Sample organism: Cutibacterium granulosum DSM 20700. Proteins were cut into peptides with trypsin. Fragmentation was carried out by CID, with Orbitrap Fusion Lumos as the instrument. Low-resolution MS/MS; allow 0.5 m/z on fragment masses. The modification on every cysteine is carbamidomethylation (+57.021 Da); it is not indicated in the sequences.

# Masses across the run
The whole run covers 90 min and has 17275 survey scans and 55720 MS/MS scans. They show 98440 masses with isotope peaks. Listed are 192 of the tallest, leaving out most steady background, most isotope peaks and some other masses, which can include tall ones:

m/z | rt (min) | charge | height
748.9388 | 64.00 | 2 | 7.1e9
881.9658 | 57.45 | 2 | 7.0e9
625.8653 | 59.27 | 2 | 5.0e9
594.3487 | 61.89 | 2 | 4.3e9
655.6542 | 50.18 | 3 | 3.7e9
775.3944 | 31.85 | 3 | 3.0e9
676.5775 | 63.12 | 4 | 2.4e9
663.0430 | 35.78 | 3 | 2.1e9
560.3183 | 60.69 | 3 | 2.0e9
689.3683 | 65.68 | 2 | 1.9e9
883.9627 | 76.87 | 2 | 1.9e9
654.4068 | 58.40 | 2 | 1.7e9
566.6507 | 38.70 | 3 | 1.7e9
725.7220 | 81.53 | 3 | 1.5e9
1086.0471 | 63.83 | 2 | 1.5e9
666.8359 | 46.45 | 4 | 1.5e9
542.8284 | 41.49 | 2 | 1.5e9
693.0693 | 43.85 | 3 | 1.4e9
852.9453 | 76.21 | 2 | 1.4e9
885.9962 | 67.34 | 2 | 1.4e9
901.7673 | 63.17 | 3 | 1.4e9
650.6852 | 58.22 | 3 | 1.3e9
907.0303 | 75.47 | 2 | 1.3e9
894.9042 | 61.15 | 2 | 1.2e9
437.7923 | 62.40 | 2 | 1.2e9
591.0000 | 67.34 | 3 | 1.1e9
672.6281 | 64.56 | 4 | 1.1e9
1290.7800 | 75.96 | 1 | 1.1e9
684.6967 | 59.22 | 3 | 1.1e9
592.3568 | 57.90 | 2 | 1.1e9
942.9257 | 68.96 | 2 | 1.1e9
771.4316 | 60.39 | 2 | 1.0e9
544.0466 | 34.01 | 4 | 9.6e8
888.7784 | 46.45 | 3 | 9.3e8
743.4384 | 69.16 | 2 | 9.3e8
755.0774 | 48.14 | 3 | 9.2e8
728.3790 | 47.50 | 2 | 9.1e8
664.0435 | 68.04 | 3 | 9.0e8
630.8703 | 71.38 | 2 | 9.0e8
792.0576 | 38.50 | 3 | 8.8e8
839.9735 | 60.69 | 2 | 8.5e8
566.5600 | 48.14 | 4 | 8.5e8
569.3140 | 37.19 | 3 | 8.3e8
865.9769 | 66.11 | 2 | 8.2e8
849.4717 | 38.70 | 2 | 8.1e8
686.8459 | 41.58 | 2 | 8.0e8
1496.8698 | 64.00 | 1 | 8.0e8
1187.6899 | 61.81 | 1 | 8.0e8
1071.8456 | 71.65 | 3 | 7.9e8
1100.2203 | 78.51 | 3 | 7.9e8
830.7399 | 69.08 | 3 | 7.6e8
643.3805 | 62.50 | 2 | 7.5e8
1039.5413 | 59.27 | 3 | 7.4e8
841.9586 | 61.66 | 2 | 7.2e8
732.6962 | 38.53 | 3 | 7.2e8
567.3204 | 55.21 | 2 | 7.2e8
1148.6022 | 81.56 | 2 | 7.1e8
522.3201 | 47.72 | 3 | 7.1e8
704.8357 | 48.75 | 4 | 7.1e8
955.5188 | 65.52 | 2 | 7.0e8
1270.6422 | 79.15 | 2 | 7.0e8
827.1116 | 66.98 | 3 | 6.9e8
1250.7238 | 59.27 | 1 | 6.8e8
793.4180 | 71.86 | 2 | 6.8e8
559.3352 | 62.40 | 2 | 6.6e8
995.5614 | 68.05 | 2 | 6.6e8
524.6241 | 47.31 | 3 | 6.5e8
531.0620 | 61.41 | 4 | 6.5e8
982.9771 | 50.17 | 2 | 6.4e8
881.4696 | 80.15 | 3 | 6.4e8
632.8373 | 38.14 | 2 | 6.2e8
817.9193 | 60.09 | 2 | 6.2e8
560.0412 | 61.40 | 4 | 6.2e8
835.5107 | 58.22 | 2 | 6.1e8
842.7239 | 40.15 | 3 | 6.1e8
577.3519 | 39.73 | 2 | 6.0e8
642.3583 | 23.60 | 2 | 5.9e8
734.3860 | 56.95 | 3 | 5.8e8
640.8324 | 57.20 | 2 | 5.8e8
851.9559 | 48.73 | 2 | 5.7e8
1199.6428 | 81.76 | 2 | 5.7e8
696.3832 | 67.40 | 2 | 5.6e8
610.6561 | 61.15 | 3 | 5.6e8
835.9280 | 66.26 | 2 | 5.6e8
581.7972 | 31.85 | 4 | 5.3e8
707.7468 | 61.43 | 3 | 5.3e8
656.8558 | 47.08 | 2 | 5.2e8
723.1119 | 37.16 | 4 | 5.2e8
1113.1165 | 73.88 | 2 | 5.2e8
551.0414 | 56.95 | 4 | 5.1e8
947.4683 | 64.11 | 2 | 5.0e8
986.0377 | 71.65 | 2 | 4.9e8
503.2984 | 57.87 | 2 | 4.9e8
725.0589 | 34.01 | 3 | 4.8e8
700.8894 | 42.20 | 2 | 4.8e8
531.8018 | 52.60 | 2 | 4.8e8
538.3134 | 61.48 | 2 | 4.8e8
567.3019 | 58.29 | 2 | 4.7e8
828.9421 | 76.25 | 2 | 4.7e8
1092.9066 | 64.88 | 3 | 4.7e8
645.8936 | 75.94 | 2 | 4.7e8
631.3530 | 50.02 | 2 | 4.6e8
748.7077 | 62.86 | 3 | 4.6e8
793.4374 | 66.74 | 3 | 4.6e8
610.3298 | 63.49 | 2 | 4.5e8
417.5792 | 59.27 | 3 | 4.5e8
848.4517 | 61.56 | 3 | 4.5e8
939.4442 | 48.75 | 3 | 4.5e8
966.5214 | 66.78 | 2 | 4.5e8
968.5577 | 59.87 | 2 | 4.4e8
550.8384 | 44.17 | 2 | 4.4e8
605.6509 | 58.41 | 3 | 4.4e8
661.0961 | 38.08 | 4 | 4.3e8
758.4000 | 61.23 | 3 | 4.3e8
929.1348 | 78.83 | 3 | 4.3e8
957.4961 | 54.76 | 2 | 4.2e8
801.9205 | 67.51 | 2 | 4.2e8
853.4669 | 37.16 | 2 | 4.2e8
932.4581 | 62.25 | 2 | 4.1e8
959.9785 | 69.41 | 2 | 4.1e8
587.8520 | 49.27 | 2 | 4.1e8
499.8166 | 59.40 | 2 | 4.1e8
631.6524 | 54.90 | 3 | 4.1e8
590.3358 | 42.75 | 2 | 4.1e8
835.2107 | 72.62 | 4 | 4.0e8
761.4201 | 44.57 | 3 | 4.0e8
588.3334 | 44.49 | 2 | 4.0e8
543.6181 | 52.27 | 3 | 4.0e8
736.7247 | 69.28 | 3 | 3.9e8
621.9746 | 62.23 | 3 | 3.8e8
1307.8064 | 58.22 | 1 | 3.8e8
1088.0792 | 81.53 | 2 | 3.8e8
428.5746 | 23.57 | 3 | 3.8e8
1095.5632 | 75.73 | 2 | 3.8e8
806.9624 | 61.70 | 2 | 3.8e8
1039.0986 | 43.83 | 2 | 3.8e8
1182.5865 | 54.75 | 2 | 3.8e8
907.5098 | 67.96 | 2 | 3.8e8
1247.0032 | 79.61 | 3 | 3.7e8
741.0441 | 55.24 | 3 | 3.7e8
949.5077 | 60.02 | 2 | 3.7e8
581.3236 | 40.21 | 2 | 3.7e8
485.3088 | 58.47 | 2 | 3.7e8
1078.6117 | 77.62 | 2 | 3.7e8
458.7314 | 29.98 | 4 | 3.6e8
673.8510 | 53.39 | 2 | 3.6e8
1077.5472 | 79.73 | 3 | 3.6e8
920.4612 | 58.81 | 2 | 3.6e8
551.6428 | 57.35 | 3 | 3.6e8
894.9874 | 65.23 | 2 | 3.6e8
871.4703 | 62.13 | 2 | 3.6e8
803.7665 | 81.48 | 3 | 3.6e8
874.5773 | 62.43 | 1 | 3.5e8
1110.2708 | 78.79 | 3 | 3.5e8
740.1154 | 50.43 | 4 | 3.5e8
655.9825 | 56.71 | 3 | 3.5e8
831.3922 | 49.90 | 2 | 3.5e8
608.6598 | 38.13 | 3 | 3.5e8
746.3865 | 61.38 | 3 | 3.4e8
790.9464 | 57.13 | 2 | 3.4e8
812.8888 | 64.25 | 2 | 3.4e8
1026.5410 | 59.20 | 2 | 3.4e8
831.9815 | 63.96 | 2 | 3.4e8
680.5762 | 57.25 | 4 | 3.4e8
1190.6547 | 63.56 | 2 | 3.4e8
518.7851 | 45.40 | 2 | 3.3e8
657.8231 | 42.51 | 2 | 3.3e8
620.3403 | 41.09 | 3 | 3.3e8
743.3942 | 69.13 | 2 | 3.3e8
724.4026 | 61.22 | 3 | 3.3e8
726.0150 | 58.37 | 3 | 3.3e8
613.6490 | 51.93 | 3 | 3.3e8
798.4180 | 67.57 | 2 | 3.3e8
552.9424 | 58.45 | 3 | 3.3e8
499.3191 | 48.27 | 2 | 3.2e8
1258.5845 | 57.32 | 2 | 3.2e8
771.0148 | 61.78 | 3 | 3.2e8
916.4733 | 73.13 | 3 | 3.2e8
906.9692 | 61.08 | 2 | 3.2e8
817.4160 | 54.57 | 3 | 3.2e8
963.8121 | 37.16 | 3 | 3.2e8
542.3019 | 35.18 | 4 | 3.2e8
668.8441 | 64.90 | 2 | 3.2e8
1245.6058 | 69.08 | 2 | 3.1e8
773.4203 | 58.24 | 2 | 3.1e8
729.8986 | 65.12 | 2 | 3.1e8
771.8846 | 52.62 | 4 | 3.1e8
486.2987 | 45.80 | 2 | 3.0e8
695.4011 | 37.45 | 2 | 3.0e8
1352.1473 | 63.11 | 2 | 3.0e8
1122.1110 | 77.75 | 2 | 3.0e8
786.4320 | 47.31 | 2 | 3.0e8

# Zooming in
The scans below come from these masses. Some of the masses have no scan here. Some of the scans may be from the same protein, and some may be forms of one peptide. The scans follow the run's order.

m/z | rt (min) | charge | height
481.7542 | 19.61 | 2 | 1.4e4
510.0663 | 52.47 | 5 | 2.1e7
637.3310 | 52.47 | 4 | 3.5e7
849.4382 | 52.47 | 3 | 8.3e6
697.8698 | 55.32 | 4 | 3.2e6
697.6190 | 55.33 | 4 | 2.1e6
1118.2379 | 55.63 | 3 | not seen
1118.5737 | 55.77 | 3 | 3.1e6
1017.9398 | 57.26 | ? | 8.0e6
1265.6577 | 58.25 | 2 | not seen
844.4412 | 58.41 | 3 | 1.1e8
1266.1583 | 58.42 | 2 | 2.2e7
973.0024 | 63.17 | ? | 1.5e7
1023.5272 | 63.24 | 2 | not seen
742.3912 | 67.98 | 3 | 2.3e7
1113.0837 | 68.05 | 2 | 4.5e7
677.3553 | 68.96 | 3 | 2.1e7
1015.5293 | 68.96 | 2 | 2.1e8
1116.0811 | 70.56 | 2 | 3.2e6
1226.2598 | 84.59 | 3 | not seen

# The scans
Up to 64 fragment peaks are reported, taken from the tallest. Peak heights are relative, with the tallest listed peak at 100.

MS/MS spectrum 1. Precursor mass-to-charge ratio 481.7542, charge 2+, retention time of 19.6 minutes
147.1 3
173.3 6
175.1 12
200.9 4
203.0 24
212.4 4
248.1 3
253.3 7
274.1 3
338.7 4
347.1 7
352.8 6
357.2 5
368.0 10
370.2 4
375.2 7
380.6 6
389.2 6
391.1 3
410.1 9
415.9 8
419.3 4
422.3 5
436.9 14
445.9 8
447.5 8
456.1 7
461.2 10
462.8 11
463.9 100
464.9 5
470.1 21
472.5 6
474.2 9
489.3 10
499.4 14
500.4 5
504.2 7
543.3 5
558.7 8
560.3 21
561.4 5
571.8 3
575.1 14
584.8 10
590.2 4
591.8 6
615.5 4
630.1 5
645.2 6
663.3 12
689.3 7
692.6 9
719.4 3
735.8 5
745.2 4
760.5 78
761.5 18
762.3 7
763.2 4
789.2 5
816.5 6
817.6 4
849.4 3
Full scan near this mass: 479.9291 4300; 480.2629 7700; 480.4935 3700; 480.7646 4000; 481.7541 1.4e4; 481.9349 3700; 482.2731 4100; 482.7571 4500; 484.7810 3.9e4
Peak annotations: y(1) at 147.1, y(2) at 248.1, y(3) at 347.1, y(5) at 489.3, y(6) at 560.3, y(7) at 689.3, y(8) at 760.5, b(2) at 203.0, b(3) at 274.1, b(5) at 474.2, b(9) at 816.5, y(6)-NH3 at 543.3, b(5)-H2O at 456.1, a(2) at 175.1, a(4) at 375.2, y(6) iso1 at 561.4, y(8) iso1 at 761.5, b(9) iso1 at 817.6
Possible identities:
* AMAEAAAVTK: high
From: [acyl-carrier-protein] S-malonyltransferase (L860_07730, A0A9X5LT60)

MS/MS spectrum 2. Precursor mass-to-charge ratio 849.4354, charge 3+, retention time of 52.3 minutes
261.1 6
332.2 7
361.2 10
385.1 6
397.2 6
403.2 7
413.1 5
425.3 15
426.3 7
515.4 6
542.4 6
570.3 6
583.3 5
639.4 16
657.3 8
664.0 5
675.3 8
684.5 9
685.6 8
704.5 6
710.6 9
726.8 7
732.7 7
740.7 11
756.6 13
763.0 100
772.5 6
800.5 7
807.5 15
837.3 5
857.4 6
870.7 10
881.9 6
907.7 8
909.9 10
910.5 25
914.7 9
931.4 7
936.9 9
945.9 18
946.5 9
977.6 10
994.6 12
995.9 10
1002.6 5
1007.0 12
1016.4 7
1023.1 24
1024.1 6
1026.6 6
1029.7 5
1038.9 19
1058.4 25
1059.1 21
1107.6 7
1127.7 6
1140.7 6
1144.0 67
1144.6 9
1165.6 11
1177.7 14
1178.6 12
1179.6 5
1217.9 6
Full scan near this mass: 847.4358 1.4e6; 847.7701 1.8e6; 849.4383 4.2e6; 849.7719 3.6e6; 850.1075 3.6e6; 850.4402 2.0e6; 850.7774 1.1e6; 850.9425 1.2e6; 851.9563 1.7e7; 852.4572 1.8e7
Peak annotations: y(3) at 425.3, y(5) at 639.4, y(7) at 807.5, y(9)(2+) at 542.4, y(13)(2+) at 772.5, y(19)(2+) at 1038.9, y(21)(2+) at 1144.0, y(21)(3+) at 763.0, b(2) at 261.1, b(6) at 657.3, b(11) at 1140.7, b(14)(2+) at 732.7, b(16)(2+) at 870.7, b(22)-H2O(2+) at 1177.7, y(6) or b(7)-H2O at 710.6, y(16)(2+) or b(17)-H2O(2+) at 909.9, y(17)(2+) or b(18)-H2O(2+) at 945.9
Possible identities:
* LFPLSVAGAFHSVHM[Oxidation]EPAVDHLR: high
From: [acyl-carrier-protein] S-malonyltransferase (L860_07730, A0A9X5LT60)

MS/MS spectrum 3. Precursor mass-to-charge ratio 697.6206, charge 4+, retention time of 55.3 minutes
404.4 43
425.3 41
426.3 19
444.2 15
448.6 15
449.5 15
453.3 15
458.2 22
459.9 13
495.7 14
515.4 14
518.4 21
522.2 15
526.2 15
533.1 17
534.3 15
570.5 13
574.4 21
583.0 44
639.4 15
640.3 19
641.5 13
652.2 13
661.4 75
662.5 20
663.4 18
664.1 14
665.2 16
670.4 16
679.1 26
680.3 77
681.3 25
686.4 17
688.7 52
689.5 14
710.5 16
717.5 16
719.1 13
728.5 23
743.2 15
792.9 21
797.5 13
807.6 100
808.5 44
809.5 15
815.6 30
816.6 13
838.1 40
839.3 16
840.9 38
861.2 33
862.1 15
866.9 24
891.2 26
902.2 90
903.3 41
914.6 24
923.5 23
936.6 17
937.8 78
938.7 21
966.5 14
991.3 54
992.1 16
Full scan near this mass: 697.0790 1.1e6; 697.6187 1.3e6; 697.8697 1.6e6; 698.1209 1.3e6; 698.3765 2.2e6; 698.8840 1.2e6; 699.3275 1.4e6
Relative to scan 2, the neutral mass is about 241.17 Da heavier. Shared peaks include scan 2's y(3), y(5) and y(7). Shifted by that mass, divided by the ion's charge: that scan's b(16)(2+) to 991.3 (b(18)(2+) here).
Peak annotations: y(3) at 425.3, y(5) at 639.4, y(6) at 710.5, y(7) at 807.6, y(7)(2+) at 404.4, y(8) at 936.6, y(14)(2+) at 838.1, y(15)(3+) at 583.0, y(16)(2+) at 902.2, y(17)(2+) at 937.8, b(4) at 518.4, b(6) at 728.5, b(7) at 815.6, b(8) at 914.6, b(14)(2+) at 743.2, b(16)(2+) at 861.2, b(18)(2+) at 991.3, b(18)(3+) at 661.4, b(7)-H2O at 797.5, y(7) iso1 at 808.5, b(7) iso1 at 816.6
Possible identities:
* TRLFPLSVAGAFHSVHMEPAVDHLR: high
From: [acyl-carrier-protein] S-malonyltransferase (L860_07730, A0A9X5LT60)

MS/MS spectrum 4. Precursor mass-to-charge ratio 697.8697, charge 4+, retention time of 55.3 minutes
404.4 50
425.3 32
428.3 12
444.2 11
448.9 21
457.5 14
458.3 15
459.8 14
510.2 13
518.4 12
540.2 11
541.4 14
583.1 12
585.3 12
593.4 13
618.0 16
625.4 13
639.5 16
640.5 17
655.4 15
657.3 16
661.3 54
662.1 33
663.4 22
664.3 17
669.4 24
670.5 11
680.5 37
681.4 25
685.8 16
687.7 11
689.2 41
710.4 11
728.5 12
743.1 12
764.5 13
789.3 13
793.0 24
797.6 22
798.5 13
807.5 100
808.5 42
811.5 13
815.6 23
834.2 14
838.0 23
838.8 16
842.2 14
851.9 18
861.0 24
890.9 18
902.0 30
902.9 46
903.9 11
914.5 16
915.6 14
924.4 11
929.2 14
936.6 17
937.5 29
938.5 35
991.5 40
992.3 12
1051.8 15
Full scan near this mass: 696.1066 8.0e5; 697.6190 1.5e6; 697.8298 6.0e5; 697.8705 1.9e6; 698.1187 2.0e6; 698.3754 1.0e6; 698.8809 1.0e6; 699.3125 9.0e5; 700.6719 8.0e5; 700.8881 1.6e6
Peak annotations: y(3) at 425.3, y(4) at 540.2, y(5) at 639.5, y(6) at 710.4, y(7) at 807.5, y(7)(2+) at 404.4, y(8) at 936.6, y(13)(2+) at 764.5, y(14)(2+) at 838.0, y(16)(2+) at 902.0, y(17)(2+) at 937.5, b(4) at 518.4, b(6) at 728.5, b(7) at 815.6, b(8) at 914.5, b(14)(2+) at 743.1, b(16)(2+) at 861.0, b(18)(2+) at 991.5, b(18)(3+) at 661.3, y(7) iso1 at 808.5
Possible identities:
* TRLFPLSVAGAFHSVHMEPAVDHLR with an M+1 precursor: high
From: [acyl-carrier-protein] S-malonyltransferase (L860_07730, A0A9X5LT60)

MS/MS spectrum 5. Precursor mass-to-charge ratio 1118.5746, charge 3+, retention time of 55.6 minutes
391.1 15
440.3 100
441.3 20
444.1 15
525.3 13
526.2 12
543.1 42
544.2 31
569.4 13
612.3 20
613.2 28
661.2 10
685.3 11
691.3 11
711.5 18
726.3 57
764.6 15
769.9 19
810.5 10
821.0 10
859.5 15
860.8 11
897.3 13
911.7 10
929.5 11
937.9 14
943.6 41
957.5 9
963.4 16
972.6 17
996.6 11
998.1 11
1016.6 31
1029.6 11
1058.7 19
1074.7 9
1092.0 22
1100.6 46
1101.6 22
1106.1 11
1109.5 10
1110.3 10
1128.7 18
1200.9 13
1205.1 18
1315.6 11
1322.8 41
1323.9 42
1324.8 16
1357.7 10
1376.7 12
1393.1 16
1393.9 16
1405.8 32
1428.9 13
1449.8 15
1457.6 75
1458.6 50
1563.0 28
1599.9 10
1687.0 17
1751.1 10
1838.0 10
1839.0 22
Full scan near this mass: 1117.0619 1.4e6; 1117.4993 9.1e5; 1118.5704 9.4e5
Peak annotations: y(4) at 440.3, y(5) at 569.4, y(7) at 711.5, y(10) at 1058.7, y(13) at 1428.9, y(30)(3+) at 1016.6, b(9) at 943.6, b(11) at 1128.7, b(22)(2+) at 1092.0, b(27)(2+) at 1357.7, b(29)(2+) at 1457.6, y(32)-H2O(2+) at 1599.9, b(8)-H2O at 810.5, y(9) or b(28)(3+) at 929.5, a(10) or b(29)(3+) at 972.6, y(4) iso1 at 441.3
Possible identities:
* HGLTPANHN[Deamidated]GKGQ[Deamidated]IVAAGTVEQLEAFAAEPPAR: low
* HGLTPANHN[Deamidated]GKGQIVAAGTVEQ[Deamidated]LEAFAAEPPAR: very low
* HGLTPANHN[Deamidated]GKGQIVAAGTVEQLEAFAAEPPAR with an M+1 precursor: very low
From: [acyl-carrier-protein] S-malonyltransferase (L860_07730, A0A9X5LT60), if the peptide is right

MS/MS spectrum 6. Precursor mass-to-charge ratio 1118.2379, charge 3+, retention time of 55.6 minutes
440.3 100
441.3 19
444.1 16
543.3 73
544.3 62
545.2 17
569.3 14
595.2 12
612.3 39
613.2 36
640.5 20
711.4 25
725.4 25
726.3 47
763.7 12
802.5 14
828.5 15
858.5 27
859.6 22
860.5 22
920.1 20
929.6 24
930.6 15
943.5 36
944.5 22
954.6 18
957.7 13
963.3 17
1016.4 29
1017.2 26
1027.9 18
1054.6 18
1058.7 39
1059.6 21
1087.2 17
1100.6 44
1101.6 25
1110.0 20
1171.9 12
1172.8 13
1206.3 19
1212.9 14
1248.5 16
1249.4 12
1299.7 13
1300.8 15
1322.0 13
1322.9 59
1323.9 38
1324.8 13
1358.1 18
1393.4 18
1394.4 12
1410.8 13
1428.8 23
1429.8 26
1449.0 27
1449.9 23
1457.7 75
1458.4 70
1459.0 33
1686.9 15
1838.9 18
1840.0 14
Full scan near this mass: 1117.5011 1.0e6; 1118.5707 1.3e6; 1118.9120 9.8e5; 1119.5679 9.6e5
Peak annotations: y(4) at 440.3, y(5) at 569.3, y(6) at 640.5, y(7) at 711.4, y(8) at 858.5, y(9) at 929.6, y(10) at 1058.7, y(12) at 1299.7, y(13) at 1428.8, b(8) at 828.5, b(9) at 943.5, b(15)(2+) at 763.7, b(20)(2+) at 963.3, b(21)(2+) at 1027.9, b(24)(2+) at 1212.9, b(25)(2+) at 1248.5, b(26)(2+) at 1322.0, b(29)(2+) at 1457.7, y(13)-H2O at 1410.8, y(26)-H2O(2+) at 1322.9, a(11) at 1100.6, y(4) iso1 at 441.3, y(9) iso1 at 930.6, b(9) iso1 at 944.5, y(10) iso1 at 1059.6
Possible identities:
* HGLTPANHN[Deamidated]GKGQIVAAGTVEQLEAFAAEPPAR: medium
* HGLTPANHNGKGQ[Deamidated]IVAAGTVEQLEAFAAEPPAR: very low
Localization is not certain.
From: [acyl-carrier-protein] S-malonyltransferase (L860_07730, A0A9X5LT60)

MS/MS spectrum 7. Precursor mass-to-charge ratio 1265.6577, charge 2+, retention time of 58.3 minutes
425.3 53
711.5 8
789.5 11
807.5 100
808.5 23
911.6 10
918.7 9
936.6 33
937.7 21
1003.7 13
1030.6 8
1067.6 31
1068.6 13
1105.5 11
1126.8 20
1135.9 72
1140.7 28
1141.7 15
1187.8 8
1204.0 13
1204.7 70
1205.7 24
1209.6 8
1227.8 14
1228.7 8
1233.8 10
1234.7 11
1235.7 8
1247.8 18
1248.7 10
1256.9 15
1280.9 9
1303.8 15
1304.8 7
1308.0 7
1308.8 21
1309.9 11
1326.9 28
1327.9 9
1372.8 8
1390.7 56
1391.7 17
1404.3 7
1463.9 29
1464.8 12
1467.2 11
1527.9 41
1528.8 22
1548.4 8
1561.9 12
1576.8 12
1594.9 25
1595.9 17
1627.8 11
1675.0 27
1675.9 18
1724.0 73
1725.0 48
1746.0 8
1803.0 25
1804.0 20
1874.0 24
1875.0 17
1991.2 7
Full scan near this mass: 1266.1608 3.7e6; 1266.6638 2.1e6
Against scan 2, this peptide measures about 15.98 Da lighter. Shared peaks include scan 2's b(11), y(3) and y(7). Moved by the same mass, divided by the ion's charge: that scan's y(19)(2+) to 1030.6, y(21)(2+) to 1135.9.
Peak annotations: y(3) at 425.3, y(7) at 807.5, y(8) at 936.6, y(9) at 1067.6, y(10) at 1204.7, y(11) at 1303.8, y(12) at 1390.7, y(13) at 1527.9, y(14) at 1675.0, y(15) at 1746.0, y(16) at 1803.0, y(17) at 1874.0, y(19)(2+) at 1030.6, y(21)(2+) at 1135.9, b(10) at 1003.7, b(11) at 1140.7, b(12) at 1227.8, b(13) at 1326.9, b(14) at 1463.9, b(15) at 1594.9, b(16) at 1724.0, b(19) at 1991.2, y(8)-H2O at 918.7, y(10)-NH3 at 1187.8, y(12)-H2O at 1372.8, y(21)-H2O(2+) at 1126.8, b(13)-H2O at 1308.8, precursor-H2O(2+) at 1256.9, y(7) iso1 at 808.5, y(9) iso1 at 1068.6, b(11) iso1 at 1141.7, y(10) iso1 at 1205.7, b(12) iso1 at 1228.7, y(11) iso1 at 1304.8, b(13)-H2O iso1 at 1309.9, b(13) iso1 at 1327.9, y(12) iso1 at 1391.7, b(14) iso1 at 1464.8, y(13) iso1 at 1528.8, b(15) iso1 at 1595.9, y(14) iso1 at 1675.9, b(16) iso1 at 1725.0, y(16) iso1 at 1804.0, y(17) iso1 at 1875.0
Possible identities:
* LFPLSVAGAFHSVHMEPAVDHLR: high
From: [acyl-carrier-protein] S-malonyltransferase (L860_07730, A0A9X5LT60)

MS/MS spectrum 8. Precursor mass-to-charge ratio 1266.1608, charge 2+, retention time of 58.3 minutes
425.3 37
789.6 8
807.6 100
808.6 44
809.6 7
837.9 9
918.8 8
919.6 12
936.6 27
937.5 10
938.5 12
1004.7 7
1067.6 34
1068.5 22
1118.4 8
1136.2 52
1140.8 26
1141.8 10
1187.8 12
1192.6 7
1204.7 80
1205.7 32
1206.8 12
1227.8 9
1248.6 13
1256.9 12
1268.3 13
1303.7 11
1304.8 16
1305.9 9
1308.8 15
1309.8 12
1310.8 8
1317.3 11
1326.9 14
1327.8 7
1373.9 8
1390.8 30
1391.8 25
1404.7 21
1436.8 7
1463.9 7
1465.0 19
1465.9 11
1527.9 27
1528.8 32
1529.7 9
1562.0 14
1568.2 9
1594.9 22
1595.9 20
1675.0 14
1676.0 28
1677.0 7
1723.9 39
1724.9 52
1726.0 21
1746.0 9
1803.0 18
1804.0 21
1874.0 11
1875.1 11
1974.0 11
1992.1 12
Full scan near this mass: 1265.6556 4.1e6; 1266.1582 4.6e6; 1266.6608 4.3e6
Peak annotations: y(3) at 425.3, y(7) at 807.6, y(8) at 936.6, y(9) at 1067.6, y(10) at 1204.7, y(11) at 1303.7, y(12) at 1390.8, y(13) at 1527.9, y(14) at 1675.0, y(14)(2+) at 837.9, y(15) at 1746.0, y(16) at 1803.0, y(17) at 1874.0, b(11) at 1140.8, b(12) at 1227.8, b(13) at 1326.9, b(14) at 1463.9, b(15) at 1594.9, b(16) at 1723.9, y(8)-NH3 at 919.6, b(13)-H2O at 1308.8, precursor-H2O(2+) at 1256.9, y(7) iso1 at 808.6, y(8) iso1 at 937.5, y(9) iso1 at 1068.5, b(11) iso1 at 1141.8, y(10) iso1 at 1205.7, b(13)-H2O iso1 at 1309.8, b(13) iso1 at 1327.8, y(12) iso1 at 1391.8, y(13) iso1 at 1528.8, b(15) iso1 at 1595.9, b(16) iso1 at 1724.9, y(16) iso1 at 1804.0, y(17) iso1 at 1875.1
Possible identities:
* LFPLSVAGAFHSVHMEPAVDHLR with an M+1 precursor: high
From: [acyl-carrier-protein] S-malonyltransferase (L860_07730, A0A9X5LT60)

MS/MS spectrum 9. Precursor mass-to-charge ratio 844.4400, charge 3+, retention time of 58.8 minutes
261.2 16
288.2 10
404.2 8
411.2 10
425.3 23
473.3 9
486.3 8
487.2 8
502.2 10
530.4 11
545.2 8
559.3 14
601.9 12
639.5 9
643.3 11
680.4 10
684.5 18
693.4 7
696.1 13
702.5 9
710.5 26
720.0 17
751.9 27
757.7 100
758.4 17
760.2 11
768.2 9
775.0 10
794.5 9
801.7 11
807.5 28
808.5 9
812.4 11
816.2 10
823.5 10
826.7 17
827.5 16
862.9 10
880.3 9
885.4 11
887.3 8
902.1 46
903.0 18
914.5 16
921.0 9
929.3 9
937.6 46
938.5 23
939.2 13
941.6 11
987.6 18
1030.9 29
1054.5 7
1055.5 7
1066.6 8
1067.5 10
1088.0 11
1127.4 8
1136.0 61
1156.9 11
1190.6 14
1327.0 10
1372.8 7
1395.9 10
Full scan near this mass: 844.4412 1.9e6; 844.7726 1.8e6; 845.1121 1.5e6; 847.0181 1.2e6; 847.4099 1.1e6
Peak annotations: y(2) at 288.2, y(3) at 425.3, y(7) at 807.5, y(9) at 1067.5, y(12)(2+) at 696.1, y(14)(3+) at 559.3, y(16)(2+) at 902.1, y(17)(2+) at 937.6, y(19)(2+) at 1030.9, y(21)(2+) at 1136.0, y(21)(3+) at 757.7, b(2) at 261.2, b(16)(2+) at 862.9, y(6)-NH3 at 693.4, y(12)-H2O at 1372.8, y(16)(3+) or b(17)-H2O(3+) at 601.9, y(5) or b(6)-H2O at 639.5, y(6) or b(7)-H2O at 710.5, y(7) iso1 at 808.5
Possible identities:
* LFPLSVAGAFHSVHMEPAVDHLR with an M+1 precursor: high
From: [acyl-carrier-protein] S-malonyltransferase (L860_07730, A0A9X5LT60)

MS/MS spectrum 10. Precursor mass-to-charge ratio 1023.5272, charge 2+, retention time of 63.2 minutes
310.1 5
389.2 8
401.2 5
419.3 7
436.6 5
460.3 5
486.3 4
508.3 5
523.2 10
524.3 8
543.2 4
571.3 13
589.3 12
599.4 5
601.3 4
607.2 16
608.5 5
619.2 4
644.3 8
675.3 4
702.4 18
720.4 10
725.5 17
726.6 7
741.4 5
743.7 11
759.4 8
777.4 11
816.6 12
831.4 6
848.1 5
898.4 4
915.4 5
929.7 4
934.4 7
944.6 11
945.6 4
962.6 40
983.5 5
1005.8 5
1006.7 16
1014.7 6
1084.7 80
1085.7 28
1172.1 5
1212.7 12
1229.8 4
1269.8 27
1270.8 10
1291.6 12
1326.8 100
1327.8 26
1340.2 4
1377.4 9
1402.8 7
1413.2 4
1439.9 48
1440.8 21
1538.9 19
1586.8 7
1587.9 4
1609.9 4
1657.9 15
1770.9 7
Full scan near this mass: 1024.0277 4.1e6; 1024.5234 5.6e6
Peak annotations: y(3) at 389.2, y(4) at 460.3, y(6) at 644.3, y(7) at 743.7, y(10) at 1084.7, y(10)(2+) at 543.2, y(11) at 1212.7, y(12) at 1269.8, y(13) at 1326.8, y(14) at 1439.9, y(15) at 1538.9, y(16) at 1609.9, y(18)(2+) at 929.7, b(5) at 508.3, b(6) at 607.2, b(7) at 720.4, b(8) at 777.4, b(10) at 962.6, b(14) at 1402.8, b(16) at 1586.8, b(17) at 1657.9, b(18) at 1770.9, y(7)-H2O at 725.5, b(4)-H2O at 419.3, b(6)-H2O at 589.3, b(7)-H2O at 702.4, b(8)-H2O at 759.4, b(9)-H2O at 816.6, b(10)-H2O at 944.6, precursor-H2O(2+) at 1014.7, y(10) iso1 at 1085.7, y(12) iso1 at 1270.8, y(13) iso1 at 1327.8, y(14) iso1 at 1440.8, b(16) iso1 at 1587.9
Possible identities:
* TSM[Oxidation]TAVIGGQPDEVLAAIEK: high
From: [acyl-carrier-protein] S-malonyltransferase (L860_07730, A0A9X5LT60)

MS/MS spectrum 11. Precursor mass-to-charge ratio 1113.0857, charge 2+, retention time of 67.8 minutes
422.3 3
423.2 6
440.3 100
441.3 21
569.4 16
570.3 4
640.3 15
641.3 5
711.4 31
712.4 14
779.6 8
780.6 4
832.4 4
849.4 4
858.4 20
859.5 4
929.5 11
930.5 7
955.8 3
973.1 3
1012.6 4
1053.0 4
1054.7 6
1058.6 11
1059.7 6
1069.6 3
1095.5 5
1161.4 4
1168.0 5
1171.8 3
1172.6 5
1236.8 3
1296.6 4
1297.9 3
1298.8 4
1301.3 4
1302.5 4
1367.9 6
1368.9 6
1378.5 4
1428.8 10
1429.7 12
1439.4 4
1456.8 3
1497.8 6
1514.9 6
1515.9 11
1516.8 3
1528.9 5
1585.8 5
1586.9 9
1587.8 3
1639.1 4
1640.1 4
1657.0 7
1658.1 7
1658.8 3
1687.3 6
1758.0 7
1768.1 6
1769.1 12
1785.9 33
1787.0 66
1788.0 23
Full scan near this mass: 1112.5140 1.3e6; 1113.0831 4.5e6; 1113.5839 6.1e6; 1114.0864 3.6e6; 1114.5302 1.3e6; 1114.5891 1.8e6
Peak annotations: y(4) at 440.3, y(5) at 569.4, y(6) at 640.3, y(7) at 711.4, y(8) at 858.4, y(9) at 929.5, y(10) at 1058.6, y(11) at 1171.8, y(13) at 1428.8, b(11) at 1054.7, b(13) at 1296.6, b(14) at 1367.9, b(15) at 1514.9, b(16) at 1585.8, b(17) at 1657.0, b(18) at 1785.9, y(4)-H2O at 422.3, y(4)-NH3 at 423.2, b(9)-H2O at 779.6, b(15)-NH3 at 1497.8, a(18) at 1758.0, y(5) iso1 at 570.3, y(6) iso1 at 641.3, y(7) iso1 at 712.4, b(9)-H2O iso1 at 780.6, y(8) iso1 at 859.5, y(9) iso1 at 930.5, y(10) iso1 at 1059.7, b(14) iso1 at 1368.9, b(17) iso1 at 1658.1
Possible identities:
* GQIVAAGTVEQLEAFAAEPPAR: fairly high
From: [acyl-carrier-protein] S-malonyltransferase (L860_07730, A0A9X5LT60)

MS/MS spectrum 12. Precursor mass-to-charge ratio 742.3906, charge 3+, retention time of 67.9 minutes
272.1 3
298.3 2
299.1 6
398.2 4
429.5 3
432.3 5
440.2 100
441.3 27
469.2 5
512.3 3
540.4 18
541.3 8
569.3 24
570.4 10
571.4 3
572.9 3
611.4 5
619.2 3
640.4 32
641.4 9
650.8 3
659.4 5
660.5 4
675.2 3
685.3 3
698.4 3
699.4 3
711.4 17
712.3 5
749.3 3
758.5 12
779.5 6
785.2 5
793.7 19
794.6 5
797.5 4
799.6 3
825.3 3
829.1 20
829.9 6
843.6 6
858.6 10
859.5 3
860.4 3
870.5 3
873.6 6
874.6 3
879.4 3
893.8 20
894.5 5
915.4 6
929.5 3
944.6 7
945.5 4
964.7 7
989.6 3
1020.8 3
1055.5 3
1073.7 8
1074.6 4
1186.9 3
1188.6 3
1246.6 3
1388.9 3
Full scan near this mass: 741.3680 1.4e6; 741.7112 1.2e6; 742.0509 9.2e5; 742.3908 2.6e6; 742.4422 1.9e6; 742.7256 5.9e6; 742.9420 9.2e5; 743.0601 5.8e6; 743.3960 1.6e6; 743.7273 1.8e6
Same neutral mass as scan 11, at another charge and at about the same time. The peaks in common include that scan's y(4), y(5), y(6), y(7), y(8) and y(9).
Peak annotations: y(4) at 440.2, y(5) at 569.3, y(6) at 640.4, y(7) at 711.4, y(8) at 858.6, y(9) at 929.5, y(16)(2+) at 843.6, y(20)(2+) at 1020.8, b(3) at 299.1, b(4) at 398.2, b(5) at 469.2, b(6) at 540.4, b(8) at 698.4, b(9) at 797.5, b(16)(2+) at 793.7, b(17)(2+) at 829.1, b(18)(2+) at 893.8, b(9)-H2O at 779.5, a(6) at 512.3, y(4) iso1 at 441.3, b(6) iso1 at 541.3, y(5) iso1 at 570.4, y(6) iso1 at 641.4, y(7) iso1 at 712.3, y(8) iso1 at 859.5
Possible identities:
* GQIVAAGTVEQLEAFAAEPPAR: high
From: [acyl-carrier-protein] S-malonyltransferase (L860_07730, A0A9X5LT60)

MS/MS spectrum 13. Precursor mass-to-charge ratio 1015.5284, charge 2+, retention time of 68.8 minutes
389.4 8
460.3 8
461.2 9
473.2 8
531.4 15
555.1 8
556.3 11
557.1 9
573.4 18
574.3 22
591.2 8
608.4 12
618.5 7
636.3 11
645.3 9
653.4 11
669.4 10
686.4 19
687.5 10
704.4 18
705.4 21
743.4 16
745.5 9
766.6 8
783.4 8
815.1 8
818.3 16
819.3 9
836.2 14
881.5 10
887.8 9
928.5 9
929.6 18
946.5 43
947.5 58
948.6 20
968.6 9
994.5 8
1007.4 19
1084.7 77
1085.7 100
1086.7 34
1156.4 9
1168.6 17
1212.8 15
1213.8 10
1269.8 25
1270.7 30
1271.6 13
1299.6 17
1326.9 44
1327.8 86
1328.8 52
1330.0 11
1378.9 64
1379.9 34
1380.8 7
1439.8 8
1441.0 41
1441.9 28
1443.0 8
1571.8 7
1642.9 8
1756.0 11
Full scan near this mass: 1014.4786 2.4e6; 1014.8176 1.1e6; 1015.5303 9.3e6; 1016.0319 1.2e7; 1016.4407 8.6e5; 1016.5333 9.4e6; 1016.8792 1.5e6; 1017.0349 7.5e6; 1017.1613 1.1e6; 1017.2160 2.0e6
Against scan 10, this peptide measures about 16.00 Da lighter. Recurring here: scan 10's y(3), y(4), y(10), y(11), y(12), y(13) and y(14). Moved by the same mass: scan 10's b(6) to 591.2, b(7) to 704.4, b(10) to 946.5.
Peak annotations: y(3) at 389.4, y(4) at 460.3, y(5) at 531.4, y(10) at 1084.7, y(11) at 1212.8, y(12) at 1269.8, y(13) at 1326.9, y(14) at 1439.8, b(6) at 591.2, b(7) at 704.4, b(10) at 946.5, b(6)-H2O at 573.4, b(6)-NH3 at 574.3, b(7)-H2O at 686.4, b(8)-H2O at 743.4, b(10)-H2O at 928.5, b(7)-H2O iso1 at 687.5, y(11) iso1 at 1213.8
Possible identities:
* TSMTAVIGGQPDEVLAAIEK: fairly high
From: [acyl-carrier-protein] S-malonyltransferase (L860_07730, A0A9X5LT60)

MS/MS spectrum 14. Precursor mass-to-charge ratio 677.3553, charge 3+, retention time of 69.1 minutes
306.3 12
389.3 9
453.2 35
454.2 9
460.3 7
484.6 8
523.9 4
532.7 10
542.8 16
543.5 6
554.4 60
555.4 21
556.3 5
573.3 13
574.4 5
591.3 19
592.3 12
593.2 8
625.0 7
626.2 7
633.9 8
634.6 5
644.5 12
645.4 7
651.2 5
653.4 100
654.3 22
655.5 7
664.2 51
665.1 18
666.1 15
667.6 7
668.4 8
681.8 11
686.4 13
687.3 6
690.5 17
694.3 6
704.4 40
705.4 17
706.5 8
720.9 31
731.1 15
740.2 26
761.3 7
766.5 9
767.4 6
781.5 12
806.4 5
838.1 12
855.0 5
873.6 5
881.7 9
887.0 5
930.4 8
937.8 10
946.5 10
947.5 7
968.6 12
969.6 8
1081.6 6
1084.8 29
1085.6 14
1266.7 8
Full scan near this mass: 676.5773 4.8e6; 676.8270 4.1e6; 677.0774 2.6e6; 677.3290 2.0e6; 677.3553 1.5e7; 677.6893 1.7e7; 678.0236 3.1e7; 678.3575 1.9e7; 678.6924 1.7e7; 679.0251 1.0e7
The same neutral mass as scan 13, in a different charge state and at about the same time. Shared peaks include that scan's b(6), b(7), b(10), y(3), y(4) and y(10).
Peak annotations: y(3) at 389.3, y(4) at 460.3, y(6) at 644.5, y(10) at 1084.8, y(10)(2+) at 542.8, y(13)(2+) at 664.2, b(6) at 591.3, b(7) at 704.4, b(10) at 946.5, b(6)-H2O at 573.3, b(7)-H2O at 686.4, b(6)-H2O iso1 at 574.4, b(7)-H2O iso1 at 687.3, b(7) iso1 at 705.4, b(10) iso1 at 947.5, y(10) iso1 at 1085.6
Possible identities:
* TSMTAVIGGQPDEVLAAIEK: fairly high
From: [acyl-carrier-protein] S-malonyltransferase (L860_07730, A0A9X5LT60)

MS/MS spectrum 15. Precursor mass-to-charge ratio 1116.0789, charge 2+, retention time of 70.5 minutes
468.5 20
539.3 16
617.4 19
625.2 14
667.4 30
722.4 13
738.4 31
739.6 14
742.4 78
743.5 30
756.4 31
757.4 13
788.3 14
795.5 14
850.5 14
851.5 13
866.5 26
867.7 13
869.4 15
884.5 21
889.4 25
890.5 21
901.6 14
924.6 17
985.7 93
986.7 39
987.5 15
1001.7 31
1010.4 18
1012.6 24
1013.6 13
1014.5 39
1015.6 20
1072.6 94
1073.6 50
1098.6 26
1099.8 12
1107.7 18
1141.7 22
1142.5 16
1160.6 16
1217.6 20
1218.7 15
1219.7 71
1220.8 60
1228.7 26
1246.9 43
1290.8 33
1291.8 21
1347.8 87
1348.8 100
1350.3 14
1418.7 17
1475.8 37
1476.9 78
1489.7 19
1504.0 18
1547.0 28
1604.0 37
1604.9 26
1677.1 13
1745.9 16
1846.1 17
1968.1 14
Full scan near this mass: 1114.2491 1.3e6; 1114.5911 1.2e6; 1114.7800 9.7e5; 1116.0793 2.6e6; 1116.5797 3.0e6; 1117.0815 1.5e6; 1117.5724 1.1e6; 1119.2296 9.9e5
Peak annotations: y(5) at 617.4, y(9) at 985.7, y(10) at 1072.6, y(11) at 1219.7, y(12) at 1290.8, y(13) at 1347.8, y(14) at 1418.7, y(15) at 1475.8, y(16) at 1547.0, y(17) at 1604.0, b(9) at 756.4, b(11) at 884.5, b(13) at 1012.6, b(15) at 1246.9, b(6)-H2O at 539.3, b(8)-H2O at 667.4, b(10)-H2O at 795.5, b(11)-H2O at 866.5, b(14)-H2O at 1141.7, b(15)-H2O at 1228.7, y(4)-H2O or b(5)-H2O at 468.5, b(9)-H2O or y(15)(2+) at 738.4, b(20) or y(19) at 1745.9, b(9) iso1 at 757.4, y(9) iso1 at 986.7, b(13) iso1 at 1013.6, y(10) iso1 at 1073.6, b(14)-H2O iso1 at 1142.5, y(11) iso1 at 1220.8, y(12) iso1 at 1291.8, y(17) iso1 at 1604.9
Possible identities:
* SVGEIAAGAGAGAFSPEAAMVLVR: fairly high
From: [acyl-carrier-protein] S-malonyltransferase (L860_07730, A0A9X5LT60)

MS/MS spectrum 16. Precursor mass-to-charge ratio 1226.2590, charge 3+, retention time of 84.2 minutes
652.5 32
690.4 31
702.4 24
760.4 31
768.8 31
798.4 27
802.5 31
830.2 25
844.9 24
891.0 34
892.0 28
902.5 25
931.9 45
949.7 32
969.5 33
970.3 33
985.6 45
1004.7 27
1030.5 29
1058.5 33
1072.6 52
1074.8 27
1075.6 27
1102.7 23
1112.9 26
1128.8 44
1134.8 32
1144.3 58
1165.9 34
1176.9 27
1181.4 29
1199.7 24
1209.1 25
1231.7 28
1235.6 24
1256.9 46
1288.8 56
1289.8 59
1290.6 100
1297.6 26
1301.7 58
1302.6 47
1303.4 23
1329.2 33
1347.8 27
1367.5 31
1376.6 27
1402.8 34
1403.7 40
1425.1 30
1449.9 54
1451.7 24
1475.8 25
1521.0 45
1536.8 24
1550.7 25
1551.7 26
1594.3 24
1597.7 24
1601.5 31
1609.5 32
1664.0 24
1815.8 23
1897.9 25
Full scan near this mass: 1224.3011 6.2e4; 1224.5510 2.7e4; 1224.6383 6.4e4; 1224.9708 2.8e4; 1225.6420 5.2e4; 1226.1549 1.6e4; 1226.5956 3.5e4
Peak annotations: y(9) at 985.6, y(10) at 1072.6, y(12) at 1290.6, y(13) at 1347.8, y(15) at 1475.8, y(17)(2+) at 802.5, b(16)(2+) at 844.9
Possible identities:
* DDFFPQADMIAGHSVGEIAAGAGAGAFSPEAAMVLVR with an M+1 precursor: low
From: [acyl-carrier-protein] S-malonyltransferase (L860_07730, A0A9X5LT60), if the peptide is right

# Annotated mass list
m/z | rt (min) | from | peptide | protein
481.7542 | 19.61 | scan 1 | AMAEAAAVTK | [acyl-carrier-protein] S-malonyltransferase (A0A9X5LT60)
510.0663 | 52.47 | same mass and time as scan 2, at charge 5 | LFPLSVAGAFHSVHM[Oxidation]EPAVDHLR | [acyl-carrier-protein] S-malonyltransferase (A0A9X5LT60)
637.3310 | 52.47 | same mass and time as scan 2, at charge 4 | LFPLSVAGAFHSVHM[Oxidation]EPAVDHLR | [acyl-carrier-protein] S-malonyltransferase (A0A9X5LT60)
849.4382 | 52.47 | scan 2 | LFPLSVAGAFHSVHM[Oxidation]EPAVDHLR | [acyl-carrier-protein] S-malonyltransferase (A0A9X5LT60)
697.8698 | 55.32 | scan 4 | TRLFPLSVAGAFHSVHMEPAVDHLR with an M+1 precursor | [acyl-carrier-protein] S-malonyltransferase (A0A9X5LT60)
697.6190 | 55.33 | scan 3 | TRLFPLSVAGAFHSVHMEPAVDHLR | [acyl-carrier-protein] S-malonyltransferase (A0A9X5LT60)
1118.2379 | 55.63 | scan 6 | HGLTPANHN[Deamidated]GKGQIVAAGTVEQLEAFAAEPPAR (site uncertain) | [acyl-carrier-protein] S-malonyltransferase (A0A9X5LT60)
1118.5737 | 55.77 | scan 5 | HGLTPANHN[Deamidated]GKGQ[Deamidated]IVAAGTVEQLEAFAAEPPAR (uncertain) | [acyl-carrier-protein] S-malonyltransferase (A0A9X5LT60), if the peptide is right
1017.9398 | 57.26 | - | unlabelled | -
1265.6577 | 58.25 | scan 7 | LFPLSVAGAFHSVHMEPAVDHLR | [acyl-carrier-protein] S-malonyltransferase (A0A9X5LT60)
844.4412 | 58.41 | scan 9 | LFPLSVAGAFHSVHMEPAVDHLR with an M+1 precursor | [acyl-carrier-protein] S-malonyltransferase (A0A9X5LT60)
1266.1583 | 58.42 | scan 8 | LFPLSVAGAFHSVHMEPAVDHLR with an M+1 precursor | [acyl-carrier-protein] S-malonyltransferase (A0A9X5LT60)
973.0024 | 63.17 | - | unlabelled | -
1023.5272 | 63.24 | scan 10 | TSM[Oxidation]TAVIGGQPDEVLAAIEK | [acyl-carrier-protein] S-malonyltransferase (A0A9X5LT60)
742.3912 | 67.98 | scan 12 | GQIVAAGTVEQLEAFAAEPPAR | [acyl-carrier-protein] S-malonyltransferase (A0A9X5LT60)
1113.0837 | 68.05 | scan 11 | GQIVAAGTVEQLEAFAAEPPAR | [acyl-carrier-protein] S-malonyltransferase (A0A9X5LT60)
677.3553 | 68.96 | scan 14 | TSMTAVIGGQPDEVLAAIEK | [acyl-carrier-protein] S-malonyltransferase (A0A9X5LT60)
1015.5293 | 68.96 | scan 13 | TSMTAVIGGQPDEVLAAIEK | [acyl-carrier-protein] S-malonyltransferase (A0A9X5LT60)
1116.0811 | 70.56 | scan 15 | SVGEIAAGAGAGAFSPEAAMVLVR | [acyl-carrier-protein] S-malonyltransferase (A0A9X5LT60)
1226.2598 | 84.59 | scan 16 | DDFFPQADMIAGHSVGEIAAGAGAGAFSPEAAMVLVR with an M+1 precursor (uncertain) | [acyl-carrier-protein] S-malonyltransferase (A0A9X5LT60), if the peptide is right

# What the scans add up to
- Scans 1, 2, 3, 4, 6, 7, 8, 9, 10, 11, 12, 13, 14 and 15: 7 peptides of [acyl-carrier-protein] S-malonyltransferase (L860_07730, A0A9X5LT60). These scans cover residues 69-92 and 97-184 of its 293 residues. Scans 5 and 16 may belong here too.